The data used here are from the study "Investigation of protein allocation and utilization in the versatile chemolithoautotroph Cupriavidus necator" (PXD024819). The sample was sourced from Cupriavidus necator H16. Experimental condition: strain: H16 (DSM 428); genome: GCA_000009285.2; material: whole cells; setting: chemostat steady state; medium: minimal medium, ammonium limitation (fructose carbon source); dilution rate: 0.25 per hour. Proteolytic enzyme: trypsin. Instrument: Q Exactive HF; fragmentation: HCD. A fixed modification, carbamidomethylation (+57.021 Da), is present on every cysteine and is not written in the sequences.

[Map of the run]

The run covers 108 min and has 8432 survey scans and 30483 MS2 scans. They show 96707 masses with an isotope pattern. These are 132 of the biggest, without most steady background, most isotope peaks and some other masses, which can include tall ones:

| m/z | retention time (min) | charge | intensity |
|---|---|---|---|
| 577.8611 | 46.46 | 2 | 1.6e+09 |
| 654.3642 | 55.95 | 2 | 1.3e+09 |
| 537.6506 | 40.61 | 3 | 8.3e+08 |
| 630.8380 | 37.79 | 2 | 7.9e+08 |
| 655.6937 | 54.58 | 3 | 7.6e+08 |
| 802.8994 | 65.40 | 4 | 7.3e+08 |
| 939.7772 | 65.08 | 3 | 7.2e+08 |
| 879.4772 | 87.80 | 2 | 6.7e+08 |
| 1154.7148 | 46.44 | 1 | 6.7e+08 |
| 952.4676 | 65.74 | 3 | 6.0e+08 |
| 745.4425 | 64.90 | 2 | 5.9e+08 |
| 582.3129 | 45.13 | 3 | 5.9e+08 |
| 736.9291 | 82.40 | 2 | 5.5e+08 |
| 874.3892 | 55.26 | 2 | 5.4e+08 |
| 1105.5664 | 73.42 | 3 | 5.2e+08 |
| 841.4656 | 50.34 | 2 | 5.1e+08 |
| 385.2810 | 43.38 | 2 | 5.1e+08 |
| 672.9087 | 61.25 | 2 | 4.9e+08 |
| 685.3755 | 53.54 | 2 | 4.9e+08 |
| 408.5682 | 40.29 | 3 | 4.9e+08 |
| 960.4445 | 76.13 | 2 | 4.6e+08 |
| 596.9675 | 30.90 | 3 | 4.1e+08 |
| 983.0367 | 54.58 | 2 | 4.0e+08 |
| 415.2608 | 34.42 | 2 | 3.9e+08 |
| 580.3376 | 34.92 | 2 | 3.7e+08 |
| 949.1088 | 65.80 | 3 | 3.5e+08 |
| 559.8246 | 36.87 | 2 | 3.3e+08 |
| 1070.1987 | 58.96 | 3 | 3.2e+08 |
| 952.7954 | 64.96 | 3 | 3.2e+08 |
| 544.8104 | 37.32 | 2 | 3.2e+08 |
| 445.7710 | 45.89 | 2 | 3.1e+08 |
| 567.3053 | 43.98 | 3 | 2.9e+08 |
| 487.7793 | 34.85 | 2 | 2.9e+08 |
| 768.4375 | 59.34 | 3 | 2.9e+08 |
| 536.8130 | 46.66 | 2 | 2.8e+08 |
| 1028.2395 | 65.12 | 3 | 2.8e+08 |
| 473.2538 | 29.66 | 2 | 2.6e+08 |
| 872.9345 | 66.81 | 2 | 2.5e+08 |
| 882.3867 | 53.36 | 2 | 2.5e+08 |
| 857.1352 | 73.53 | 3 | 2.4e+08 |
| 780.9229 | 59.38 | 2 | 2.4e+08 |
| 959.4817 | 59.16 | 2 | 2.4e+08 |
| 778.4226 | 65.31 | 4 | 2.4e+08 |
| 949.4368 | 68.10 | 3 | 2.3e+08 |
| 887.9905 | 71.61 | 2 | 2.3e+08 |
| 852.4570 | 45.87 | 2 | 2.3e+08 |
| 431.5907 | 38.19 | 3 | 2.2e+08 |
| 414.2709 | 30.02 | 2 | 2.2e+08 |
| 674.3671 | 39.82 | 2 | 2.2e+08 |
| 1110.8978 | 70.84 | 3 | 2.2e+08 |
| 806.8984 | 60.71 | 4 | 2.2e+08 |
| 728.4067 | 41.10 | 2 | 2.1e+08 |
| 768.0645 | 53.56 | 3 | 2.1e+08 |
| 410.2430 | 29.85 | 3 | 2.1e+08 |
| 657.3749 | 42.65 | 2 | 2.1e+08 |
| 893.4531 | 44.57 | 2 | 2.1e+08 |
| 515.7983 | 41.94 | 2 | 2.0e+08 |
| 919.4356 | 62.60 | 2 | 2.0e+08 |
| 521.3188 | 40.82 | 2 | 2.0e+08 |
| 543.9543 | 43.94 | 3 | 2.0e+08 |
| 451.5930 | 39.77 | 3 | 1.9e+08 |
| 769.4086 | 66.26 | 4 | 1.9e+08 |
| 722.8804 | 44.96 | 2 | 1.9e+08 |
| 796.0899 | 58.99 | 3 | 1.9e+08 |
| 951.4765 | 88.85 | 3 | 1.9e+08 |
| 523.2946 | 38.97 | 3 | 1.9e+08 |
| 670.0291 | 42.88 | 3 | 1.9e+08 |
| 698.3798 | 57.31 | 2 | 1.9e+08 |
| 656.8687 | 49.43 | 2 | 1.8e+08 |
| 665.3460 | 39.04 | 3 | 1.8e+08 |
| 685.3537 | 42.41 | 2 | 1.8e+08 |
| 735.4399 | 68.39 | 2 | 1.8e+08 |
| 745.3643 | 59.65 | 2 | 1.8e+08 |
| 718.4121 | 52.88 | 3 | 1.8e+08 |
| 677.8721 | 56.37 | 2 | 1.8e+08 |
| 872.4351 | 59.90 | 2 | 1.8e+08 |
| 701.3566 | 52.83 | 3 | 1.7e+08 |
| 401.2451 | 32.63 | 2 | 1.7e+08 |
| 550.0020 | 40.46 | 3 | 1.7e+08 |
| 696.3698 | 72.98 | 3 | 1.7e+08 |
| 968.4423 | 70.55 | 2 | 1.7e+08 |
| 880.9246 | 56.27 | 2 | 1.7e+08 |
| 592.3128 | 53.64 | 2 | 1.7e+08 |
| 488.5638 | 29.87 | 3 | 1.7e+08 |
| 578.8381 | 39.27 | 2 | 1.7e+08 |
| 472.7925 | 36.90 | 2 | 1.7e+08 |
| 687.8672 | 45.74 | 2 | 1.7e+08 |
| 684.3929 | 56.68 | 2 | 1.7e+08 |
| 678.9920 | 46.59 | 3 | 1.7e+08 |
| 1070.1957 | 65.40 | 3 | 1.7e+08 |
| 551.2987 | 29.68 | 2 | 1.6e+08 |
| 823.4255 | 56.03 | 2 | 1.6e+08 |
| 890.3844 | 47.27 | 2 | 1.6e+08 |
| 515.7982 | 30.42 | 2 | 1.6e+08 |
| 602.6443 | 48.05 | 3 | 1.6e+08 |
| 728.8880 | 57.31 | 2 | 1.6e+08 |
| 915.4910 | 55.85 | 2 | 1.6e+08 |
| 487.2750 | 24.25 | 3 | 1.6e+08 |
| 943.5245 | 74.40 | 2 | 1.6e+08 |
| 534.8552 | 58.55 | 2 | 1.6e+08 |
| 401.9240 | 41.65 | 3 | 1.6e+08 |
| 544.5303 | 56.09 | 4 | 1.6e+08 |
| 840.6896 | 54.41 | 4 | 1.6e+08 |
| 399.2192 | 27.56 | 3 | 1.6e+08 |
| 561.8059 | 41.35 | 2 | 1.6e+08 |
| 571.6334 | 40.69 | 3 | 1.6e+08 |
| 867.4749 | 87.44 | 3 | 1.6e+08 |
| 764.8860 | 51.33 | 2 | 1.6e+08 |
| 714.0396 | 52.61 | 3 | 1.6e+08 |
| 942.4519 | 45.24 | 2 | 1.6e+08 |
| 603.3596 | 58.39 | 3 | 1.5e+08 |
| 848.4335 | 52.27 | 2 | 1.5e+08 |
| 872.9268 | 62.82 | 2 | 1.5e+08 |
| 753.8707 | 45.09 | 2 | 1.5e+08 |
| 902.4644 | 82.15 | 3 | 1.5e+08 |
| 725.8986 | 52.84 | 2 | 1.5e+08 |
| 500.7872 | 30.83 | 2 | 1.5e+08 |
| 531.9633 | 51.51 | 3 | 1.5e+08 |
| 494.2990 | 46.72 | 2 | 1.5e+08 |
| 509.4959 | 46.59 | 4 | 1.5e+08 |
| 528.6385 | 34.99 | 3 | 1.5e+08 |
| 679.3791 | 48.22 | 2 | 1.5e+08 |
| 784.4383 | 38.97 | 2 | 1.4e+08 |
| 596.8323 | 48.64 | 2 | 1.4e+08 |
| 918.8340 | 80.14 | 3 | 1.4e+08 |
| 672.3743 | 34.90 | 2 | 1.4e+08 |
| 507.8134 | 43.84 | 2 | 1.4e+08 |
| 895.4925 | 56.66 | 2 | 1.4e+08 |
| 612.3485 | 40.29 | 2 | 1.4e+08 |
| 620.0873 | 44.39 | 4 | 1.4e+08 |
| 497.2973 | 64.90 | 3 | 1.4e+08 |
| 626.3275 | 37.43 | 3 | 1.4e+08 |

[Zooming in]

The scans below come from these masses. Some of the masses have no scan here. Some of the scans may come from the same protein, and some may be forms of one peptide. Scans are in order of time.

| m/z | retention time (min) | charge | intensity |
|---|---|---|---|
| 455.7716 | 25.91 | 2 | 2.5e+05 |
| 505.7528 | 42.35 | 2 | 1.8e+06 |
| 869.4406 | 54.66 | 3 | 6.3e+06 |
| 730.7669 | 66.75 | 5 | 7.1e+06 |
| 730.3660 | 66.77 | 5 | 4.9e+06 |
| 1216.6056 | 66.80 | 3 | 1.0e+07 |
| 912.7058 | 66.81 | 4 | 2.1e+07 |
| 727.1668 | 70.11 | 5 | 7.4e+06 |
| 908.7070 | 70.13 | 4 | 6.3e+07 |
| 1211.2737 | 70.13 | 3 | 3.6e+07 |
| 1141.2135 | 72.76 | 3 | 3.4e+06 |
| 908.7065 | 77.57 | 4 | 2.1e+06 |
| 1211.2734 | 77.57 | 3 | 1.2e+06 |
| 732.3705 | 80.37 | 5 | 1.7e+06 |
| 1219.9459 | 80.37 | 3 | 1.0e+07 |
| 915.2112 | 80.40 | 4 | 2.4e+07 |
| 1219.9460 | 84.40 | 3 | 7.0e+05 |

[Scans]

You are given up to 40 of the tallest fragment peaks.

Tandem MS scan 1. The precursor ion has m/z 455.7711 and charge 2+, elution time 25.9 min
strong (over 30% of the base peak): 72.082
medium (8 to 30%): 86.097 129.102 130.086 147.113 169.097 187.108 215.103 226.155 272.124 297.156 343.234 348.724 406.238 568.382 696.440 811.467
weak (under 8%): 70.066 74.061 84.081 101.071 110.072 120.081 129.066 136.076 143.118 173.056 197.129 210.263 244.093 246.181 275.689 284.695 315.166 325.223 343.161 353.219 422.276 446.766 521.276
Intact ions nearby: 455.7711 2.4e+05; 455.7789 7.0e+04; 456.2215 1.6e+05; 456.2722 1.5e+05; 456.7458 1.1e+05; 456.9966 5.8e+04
Identified fragments: y1 +K = 147.113; y2 +V = 246.181; y3 +P = 343.234; y5 +PK = 568.382; y5^2 = 284.695; y7 +GA = 696.440; y7^2 = 348.724; y8 +D = 811.467; y8^2 = 406.238; b2 +VD = 215.103; b3 +G = 272.124; b4 +A = 343.161; y1-18 = 129.102; y1-17 = 130.086; y3-18 = 325.223; a2 = 187.108; a4 = 315.166; prec-18^2 = 446.766; int GA-28 = 101.071; int GA = 129.066; int AP = 169.097; int DG = 173.056; int PV = 197.129; int PK = 226.155; int DGA = 244.093; int PKPV = 422.276; imm. P = 70.066; imm. V = 72.082; imm. K-17 = 84.081
Candidate: VDGAPKPVK
Reliability: 0.99
Lower-ranked matches: none close
Source protein: Large ribosomal subunit protein bL12 (rplL, Q0K605)

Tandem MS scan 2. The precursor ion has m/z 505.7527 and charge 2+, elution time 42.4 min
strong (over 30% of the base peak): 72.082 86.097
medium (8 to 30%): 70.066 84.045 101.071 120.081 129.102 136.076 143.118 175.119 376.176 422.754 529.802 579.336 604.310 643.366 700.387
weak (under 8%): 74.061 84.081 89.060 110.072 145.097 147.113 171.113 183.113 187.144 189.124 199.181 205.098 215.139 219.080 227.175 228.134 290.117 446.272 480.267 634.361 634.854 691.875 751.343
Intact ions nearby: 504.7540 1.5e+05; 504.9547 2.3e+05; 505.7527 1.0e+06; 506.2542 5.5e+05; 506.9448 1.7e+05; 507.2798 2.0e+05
Identified fragments: y2 +VA = 189.124; b2 +FG = 205.098; b7 = 604.310; b8 +M(+15.99) = 751.343; y2-18 = 171.113; int AAM(+15.99) = 290.117; imm. V = 72.082; imm. F = 120.081
Candidate: FGVSAAAM(+15.99)AVA
Reliability: 0.75
Lower-ranked matches: something unlisted [0.25]
Source protein: Large ribosomal subunit protein bL12 (rplL, Q0K605), if the peptide is right

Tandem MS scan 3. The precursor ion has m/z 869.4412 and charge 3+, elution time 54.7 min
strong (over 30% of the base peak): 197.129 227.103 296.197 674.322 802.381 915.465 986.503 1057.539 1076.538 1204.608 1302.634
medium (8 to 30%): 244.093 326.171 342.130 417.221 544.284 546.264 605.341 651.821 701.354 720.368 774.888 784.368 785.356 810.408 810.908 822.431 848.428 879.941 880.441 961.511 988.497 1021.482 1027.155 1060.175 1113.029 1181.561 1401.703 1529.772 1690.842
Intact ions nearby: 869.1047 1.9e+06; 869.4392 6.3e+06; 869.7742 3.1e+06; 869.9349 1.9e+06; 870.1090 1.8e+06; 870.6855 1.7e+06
Identified fragments: y3 +NQR = 417.221; y4 +E = 546.264; y5 +Q = 674.322; y6 +Q = 802.381; y7 +I = 915.465; y8 +A = 986.503; y9 +A = 1057.539; y10 +F = 1204.608; y13 +PEV = 1529.772; b5 = 605.341; b6 +D = 720.368; b7 +Q = 848.428; b8 +I = 961.511; b9 +D = 1076.538; b11 +PE = 1302.634; b11^2 = 651.821; b12 +V = 1401.703; b12^2 = 701.354; b13^2 +F = 774.888; b14^2 +A = 810.408; b15 +A = 1690.842; y6-18 = 784.368; y6-17 = 785.356; int PE = 227.103; int DQ = 244.093; int IDP = 326.171; int DPE = 342.130; b14^2 13C = 810.908
Candidate: SRFTIDQIDPEVFAAIQQENQR selected as M+1
Reliability: 0.99
Lower-ranked matches: none close
Source protein: Serine hydroxymethyltransferase (glyA, Q0K7W0)

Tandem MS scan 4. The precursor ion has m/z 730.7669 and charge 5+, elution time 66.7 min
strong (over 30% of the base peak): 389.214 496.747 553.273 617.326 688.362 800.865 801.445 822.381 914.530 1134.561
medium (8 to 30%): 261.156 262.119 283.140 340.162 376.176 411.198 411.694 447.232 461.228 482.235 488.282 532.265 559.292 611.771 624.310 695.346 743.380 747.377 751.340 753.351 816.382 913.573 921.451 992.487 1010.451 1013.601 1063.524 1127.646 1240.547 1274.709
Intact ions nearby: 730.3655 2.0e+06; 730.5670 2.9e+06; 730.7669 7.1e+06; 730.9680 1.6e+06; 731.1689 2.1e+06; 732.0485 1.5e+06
Identified fragments: y2 +NK = 261.156; y4 +GA = 389.214; y5 +V = 488.282; y6 +E = 617.326; y7 +A = 688.362; y8 +L = 801.445; y9 +I = 914.530; y10 +V = 1013.601; y11 +N = 1127.646; y12 +F = 1274.709; b8 = 751.340; b9 +A = 822.381; b10 +V = 921.451; b11 +A = 992.487; b12 +A = 1063.524; b13 +A = 1134.561; int FN = 262.119; int PGAG = 283.140; int PGAGG = 340.162; int PGAGGA = 411.198
Candidate: FGVSAAAM(+15.99)AVAAAPGAGGAAAAEEQTEFNVILAEVGANK selected as M+2
Reliability: 0.90
Lower-ranked matches: none close
Source protein: Large ribosomal subunit protein bL12 (rplL, Q0K605)

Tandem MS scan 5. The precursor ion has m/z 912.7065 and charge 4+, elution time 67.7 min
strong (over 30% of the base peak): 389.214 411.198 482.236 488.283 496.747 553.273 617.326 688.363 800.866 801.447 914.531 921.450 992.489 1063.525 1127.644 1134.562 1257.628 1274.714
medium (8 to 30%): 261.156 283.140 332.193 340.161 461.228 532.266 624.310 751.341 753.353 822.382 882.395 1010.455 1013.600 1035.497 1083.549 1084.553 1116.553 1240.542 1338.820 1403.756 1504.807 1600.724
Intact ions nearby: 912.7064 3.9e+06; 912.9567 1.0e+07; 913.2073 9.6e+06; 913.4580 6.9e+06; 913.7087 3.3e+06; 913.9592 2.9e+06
Identified fragments: y2 +NK = 261.156; y3 +A = 332.193; y4 +G = 389.214; y5 +V = 488.283; y6 +E = 617.326; y7 +A = 688.363; y8 +L = 801.447; y9 +I = 914.531; y10 +V = 1013.600; y11 +N = 1127.644; y12 +F = 1274.714; y13 +E = 1403.756; y14 +T = 1504.807; y22^2 = 1116.553; y26^2 = 1257.628; b8 = 751.341; b9 +A = 822.382; b10 +V = 921.450; b11 +A = 992.489; b12 +A = 1063.525; b13 +A = 1134.562; int PGAG = 283.140; int PGAGG = 340.161; int PGAGGA = 411.198
Candidate: FGVSAAAM(+15.99)AVAAAPGAGGAAAAEEQTEFNVILAEVGANK
Reliability: 0.99
Lower-ranked matches: none close
Source protein: Large ribosomal subunit protein bL12 (rplL, Q0K605)

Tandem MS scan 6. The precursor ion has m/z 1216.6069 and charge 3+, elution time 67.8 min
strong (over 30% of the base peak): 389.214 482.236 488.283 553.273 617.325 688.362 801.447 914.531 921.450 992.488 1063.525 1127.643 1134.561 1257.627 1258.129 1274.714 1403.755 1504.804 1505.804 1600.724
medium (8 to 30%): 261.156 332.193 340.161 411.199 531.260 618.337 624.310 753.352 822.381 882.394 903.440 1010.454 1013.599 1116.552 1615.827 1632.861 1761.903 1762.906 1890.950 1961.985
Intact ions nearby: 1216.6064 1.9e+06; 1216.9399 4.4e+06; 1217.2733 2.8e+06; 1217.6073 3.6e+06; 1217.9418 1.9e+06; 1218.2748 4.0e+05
The same neutral mass as scan 5, in a different charge state and at about the same time. Recurring here: that scan's y9, y10, y11, y12, y13, y14, y22^2 and y26^2.
Identified fragments: y2 +NK = 261.156; y3 +A = 332.193; y4 +G = 389.214; y5 +V = 488.283; y6 +E = 617.325; y7 +A = 688.362; y8 +L = 801.447; y9 +I = 914.531; y10 +V = 1013.599; y11 +N = 1127.643; y12 +F = 1274.714; y13 +E = 1403.755; y14 +T = 1504.804; y15 +Q = 1632.861; y16 +E = 1761.903; y17 +E = 1890.950; y18 +A = 1961.985; y22^2 = 1116.552; y26^2 = 1257.627; b9 = 822.381; b10 +V = 921.450; b11 +A = 992.488; b12 +A = 1063.525; b13 +A = 1134.561; y15-17 = 1615.827; b10-18 = 903.440; int PGAGG = 340.161; int PGAGGA = 411.199; y26^2 13C = 1258.129; y14 13C = 1505.804; y16 13C = 1762.906
Candidate: FGVSAAAM(+15.99)AVAAAPGAGGAAAAEEQTEFNVILAEVGANK
Reliability: 0.99
Lower-ranked matches: none close
Source protein: Large ribosomal subunit protein bL12 (rplL, Q0K605)

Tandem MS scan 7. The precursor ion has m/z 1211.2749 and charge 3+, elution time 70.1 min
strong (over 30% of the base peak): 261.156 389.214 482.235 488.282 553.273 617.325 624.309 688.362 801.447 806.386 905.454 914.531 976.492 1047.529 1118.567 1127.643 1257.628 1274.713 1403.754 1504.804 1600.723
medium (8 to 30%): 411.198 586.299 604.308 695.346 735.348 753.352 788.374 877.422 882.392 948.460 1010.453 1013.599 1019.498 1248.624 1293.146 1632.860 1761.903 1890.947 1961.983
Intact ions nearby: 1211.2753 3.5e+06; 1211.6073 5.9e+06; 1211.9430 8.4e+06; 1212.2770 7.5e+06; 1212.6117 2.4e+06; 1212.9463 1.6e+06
Against scan 5, this peptide measures about 15.99 Da lighter. The peaks in common include that scan's y8, y9, y10, y11, y12, y13, y14 and y26^2. Moved by the same mass: scan 5's b8 to 735.348, b9 to 806.386, b10 to 905.454, b11 to 976.492, b12 to 1047.529.
Identified fragments: y2 +NK = 261.156; y4 +GA = 389.214; y5 +V = 488.282; y6 +E = 617.325; y7 +A = 688.362; y8 +L = 801.447; y9 +I = 914.531; y10 +V = 1013.599; y11 +N = 1127.643; y12 +F = 1274.713; y13 +E = 1403.754; y14 +T = 1504.804; y15 +Q = 1632.860; y16 +E = 1761.903; y17 +E = 1890.947; y18 +A = 1961.983; y26^2 = 1257.628; y27^2 +A = 1293.146; b7 = 604.308; b8 +M = 735.348; b9 +A = 806.386; b10 +V = 905.454; b11 +A = 976.492; b12 +A = 1047.529; b13 +A = 1118.567; y26-18^2 = 1248.624; b7-18 = 586.299; b9-18 = 788.374; int PGAGGA = 411.198
Candidate: FGVSAAAMAVAAAPGAGGAAAAEEQTEFNVILAEVGANK
Reliability: 0.99
Lower-ranked matches: none close
Source protein: Large ribosomal subunit protein bL12 (rplL, Q0K605)

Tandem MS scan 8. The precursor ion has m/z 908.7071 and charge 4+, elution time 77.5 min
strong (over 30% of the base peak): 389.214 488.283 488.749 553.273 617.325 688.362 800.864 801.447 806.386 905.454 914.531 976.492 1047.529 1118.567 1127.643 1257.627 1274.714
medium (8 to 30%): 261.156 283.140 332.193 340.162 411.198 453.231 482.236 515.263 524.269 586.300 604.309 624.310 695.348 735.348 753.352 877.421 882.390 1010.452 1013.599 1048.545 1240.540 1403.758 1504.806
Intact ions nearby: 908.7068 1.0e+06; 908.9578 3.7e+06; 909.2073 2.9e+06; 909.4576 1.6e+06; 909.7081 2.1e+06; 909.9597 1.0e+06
The same neutral mass as scan 7, at another charge, but 7 min later. Recurring here: scan 7's y8, y9, y10, y11, y12, y13, y14 and y26^2.
Identified fragments: y2 +NK = 261.156; y3 +A = 332.193; y4 +G = 389.214; y5 +V = 488.283; y6 +E = 617.325; y7 +A = 688.362; y8 +L = 801.447; y9 +I = 914.531; y10 +V = 1013.599; y11 +N = 1127.643; y12 +F = 1274.714; y13 +E = 1403.758; y14 +T = 1504.806; y26^2 = 1257.627; b7 = 604.309; b8 +M = 735.348; b9 +A = 806.386; b10 +V = 905.454; b11 +A = 976.492; b12 +A = 1047.529; b13 +A = 1118.567; b6-18 = 515.263; b7-18 = 586.300; int PGAG = 283.140; int PGAGG = 340.162; int PGAGGA = 411.198
Candidate: FGVSAAAMAVAAAPGAGGAAAAEEQTEFNVILAEVGANK
Reliability: 0.99
Lower-ranked matches: none close
Source protein: Large ribosomal subunit protein bL12 (rplL, Q0K605)

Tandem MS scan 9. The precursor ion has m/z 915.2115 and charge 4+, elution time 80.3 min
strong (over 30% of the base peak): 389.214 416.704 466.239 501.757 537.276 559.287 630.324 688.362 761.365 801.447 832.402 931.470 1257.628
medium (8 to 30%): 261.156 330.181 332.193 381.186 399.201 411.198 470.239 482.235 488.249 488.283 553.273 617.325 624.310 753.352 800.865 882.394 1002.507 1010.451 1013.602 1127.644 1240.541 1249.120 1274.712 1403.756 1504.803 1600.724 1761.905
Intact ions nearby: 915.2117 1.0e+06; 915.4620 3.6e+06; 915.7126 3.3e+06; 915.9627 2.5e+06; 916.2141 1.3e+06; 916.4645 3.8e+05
Against scan 7, the neutral mass is about 26.01 Da heavier. Recurring here: that scan's y8, y10, y11, y12, y13, y14, y16 and y26^2. Shifted by that mass: scan 7's b7 to 630.324, b8 to 761.365, b9 to 832.402, b10 to 931.470, b11 to 1002.507.
Identified fragments: y2 +NK = 261.156; y3 +A = 332.193; y4 +G = 389.214; y5 +V = 488.283; y6 +E = 617.325; y7 +A = 688.362; y8 +L = 801.447; y10 +VI = 1013.602; y11 +N = 1127.644; y12 +F = 1274.712; y13 +E = 1403.756; y14 +T = 1504.803; y16 +EQ = 1761.905; y26^2 = 1257.628; b3 +(+26.02)-FGV = 330.181; b5 +SA = 488.249; b6 +A = 559.287; b7 +A = 630.324; b8 +M = 761.365; b9 +A = 832.402; b10 +V = 931.470; b11 +A = 1002.507; y26-17^2 = 1249.120; b4-18 = 399.201; b5-18 = 470.239; int PGAGGA = 411.198
Candidate: (+26.02)-FGVSAAAMAVAAAPGAGGAAAAEEQTEFNVILAEVGANK
Reliability: 0.85
Lower-ranked matches: something unlisted [0.15]
Source protein: Large ribosomal subunit protein bL12 (rplL, Q0K605)

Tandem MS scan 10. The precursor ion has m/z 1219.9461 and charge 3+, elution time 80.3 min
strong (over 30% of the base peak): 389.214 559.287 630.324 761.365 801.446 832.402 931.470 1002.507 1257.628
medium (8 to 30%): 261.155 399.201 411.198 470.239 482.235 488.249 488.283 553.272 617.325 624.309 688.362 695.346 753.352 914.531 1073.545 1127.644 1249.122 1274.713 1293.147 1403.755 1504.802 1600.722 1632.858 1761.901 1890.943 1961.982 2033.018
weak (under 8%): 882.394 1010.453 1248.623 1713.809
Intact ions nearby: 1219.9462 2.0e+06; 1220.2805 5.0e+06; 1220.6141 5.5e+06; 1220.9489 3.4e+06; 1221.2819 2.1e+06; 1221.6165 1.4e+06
The same neutral mass as scan 9, in a different charge state and at about the same time. The peaks in common include scan 9's y7, y8, y11, y12, y13, y14, y16 and y26^2.
Identified fragments: y2 +NK = 261.155; y4 +GA = 389.214; y5 +V = 488.283; y6 +E = 617.325; y7 +A = 688.362; y8 +L = 801.446; y9 +I = 914.531; y11 +NV = 1127.644; y12 +F = 1274.713; y13 +E = 1403.755; y14 +T = 1504.802; y15 +Q = 1632.858; y16 +E = 1761.901; y17 +E = 1890.943; y18 +A = 1961.982; y19 +A = 2033.018; y26^2 = 1257.628; y27^2 +A = 1293.147; b5 = 488.249; b6 +A = 559.287; b7 +A = 630.324; b8 +M = 761.365; b9 +A = 832.402; b10 +V = 931.470; b11 +A = 1002.507; b12 +A = 1073.545; y26-18^2 = 1248.623; y26-17^2 = 1249.122; b4-18 = 399.201; b5-18 = 470.239; int PGAGGA = 411.198
Candidate: (+26.02)-FGVSAAAMAVAAAPGAGGAAAAEEQTEFNVILAEVGANK
Reliability: 0.85
Lower-ranked matches: something unlisted [0.15]
Source protein: Large ribosomal subunit protein bL12 (rplL, Q0K605)

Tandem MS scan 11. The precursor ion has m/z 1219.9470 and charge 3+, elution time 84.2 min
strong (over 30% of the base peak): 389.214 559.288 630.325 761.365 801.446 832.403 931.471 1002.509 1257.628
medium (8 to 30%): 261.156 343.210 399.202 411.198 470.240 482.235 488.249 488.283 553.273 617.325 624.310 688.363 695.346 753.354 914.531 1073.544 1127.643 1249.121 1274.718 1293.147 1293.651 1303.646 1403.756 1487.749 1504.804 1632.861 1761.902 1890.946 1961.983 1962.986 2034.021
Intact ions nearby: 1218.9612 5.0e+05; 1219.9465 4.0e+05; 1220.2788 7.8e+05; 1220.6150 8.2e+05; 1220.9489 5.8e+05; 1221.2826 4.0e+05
Same neutral mass as scan 9, in a different charge state, but 4 min later. Recurring here: scan 9's y7, y8, y11, y12, y13, y14, y16 and y26^2.
Identified fragments: y2 +NK = 261.156; y4 +GA = 389.214; y5 +V = 488.283; y6 +E = 617.325; y7 +A = 688.363; y8 +L = 801.446; y9 +I = 914.531; y11 +NV = 1127.643; y12 +F = 1274.718; y13 +E = 1403.756; y14 +T = 1504.804; y15 +Q = 1632.861; y16 +E = 1761.902; y17 +E = 1890.946; y18 +A = 1961.983; y26^2 = 1257.628; y27^2 +A = 1293.147; b5 = 488.249; b6 +A = 559.288; b7 +A = 630.325; b8 +M = 761.365; b9 +A = 832.403; b10 +V = 931.471; b11 +A = 1002.509; b12 +A = 1073.544; y26-17^2 = 1249.121; b4-18 = 399.202; b5-18 = 470.240; int PGAGGA = 411.198; y27^2 13C = 1293.651; y18 13C = 1962.986
Candidate: (+26.02)-FGVSAAAMAVAAAPGAGGAAAAEEQTEFNVILAEVGANK
Reliability: 0.90
Lower-ranked matches: none close
Source protein: Large ribosomal subunit protein bL12 (rplL, Q0K605)

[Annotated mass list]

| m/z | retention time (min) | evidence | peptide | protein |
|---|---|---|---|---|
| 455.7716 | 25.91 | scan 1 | VDGAPKPVK | rplL |
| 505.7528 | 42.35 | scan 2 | FGVSAAAM(+15.99)AVA (uncertain) | rplL, if the peptide is right |
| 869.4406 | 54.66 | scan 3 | SRFTIDQIDPEVFAAIQQENQR selected as M+1 | glyA |
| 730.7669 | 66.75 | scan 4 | FGVSAAAM(+15.99)AVAAAPGAGGAAAAEEQTEFNVILAEVGANK selected as M+2 | rplL |
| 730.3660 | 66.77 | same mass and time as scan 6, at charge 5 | FGVSAAAM(+15.99)AVAAAPGAGGAAAAEEQTEFNVILAEVGANK | rplL |
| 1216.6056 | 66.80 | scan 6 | FGVSAAAM(+15.99)AVAAAPGAGGAAAAEEQTEFNVILAEVGANK | rplL |
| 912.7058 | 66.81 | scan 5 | FGVSAAAM(+15.99)AVAAAPGAGGAAAAEEQTEFNVILAEVGANK | rplL |
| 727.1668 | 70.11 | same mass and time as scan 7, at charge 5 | FGVSAAAMAVAAAPGAGGAAAAEEQTEFNVILAEVGANK | rplL |
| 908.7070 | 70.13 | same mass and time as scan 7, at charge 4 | FGVSAAAMAVAAAPGAGGAAAAEEQTEFNVILAEVGANK | rplL |
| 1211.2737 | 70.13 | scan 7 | FGVSAAAMAVAAAPGAGGAAAAEEQTEFNVILAEVGANK | rplL |
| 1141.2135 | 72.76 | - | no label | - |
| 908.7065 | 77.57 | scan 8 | FGVSAAAMAVAAAPGAGGAAAAEEQTEFNVILAEVGANK | rplL |
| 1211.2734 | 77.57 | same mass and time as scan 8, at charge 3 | FGVSAAAMAVAAAPGAGGAAAAEEQTEFNVILAEVGANK | rplL |
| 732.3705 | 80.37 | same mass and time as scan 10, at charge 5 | (+26.02)-FGVSAAAMAVAAAPGAGGAAAAEEQTEFNVILAEVGANK | rplL |
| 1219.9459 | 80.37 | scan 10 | (+26.02)-FGVSAAAMAVAAAPGAGGAAAAEEQTEFNVILAEVGANK | rplL |
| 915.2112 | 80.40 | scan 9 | (+26.02)-FGVSAAAMAVAAAPGAGGAAAAEEQTEFNVILAEVGANK | rplL |
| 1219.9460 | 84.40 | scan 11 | (+26.02)-FGVSAAAMAVAAAPGAGGAAAAEEQTEFNVILAEVGANK | rplL |

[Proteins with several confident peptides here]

- Scans 1, 4, 5, 6, 7, 8, 9, 10 and 11: 2 peptides of Large ribosomal subunit protein bL12 (rplL, Q0K605). These scans cover residues 31-69 and 91-99 of its 124 residues. Scan 2 may belong here too.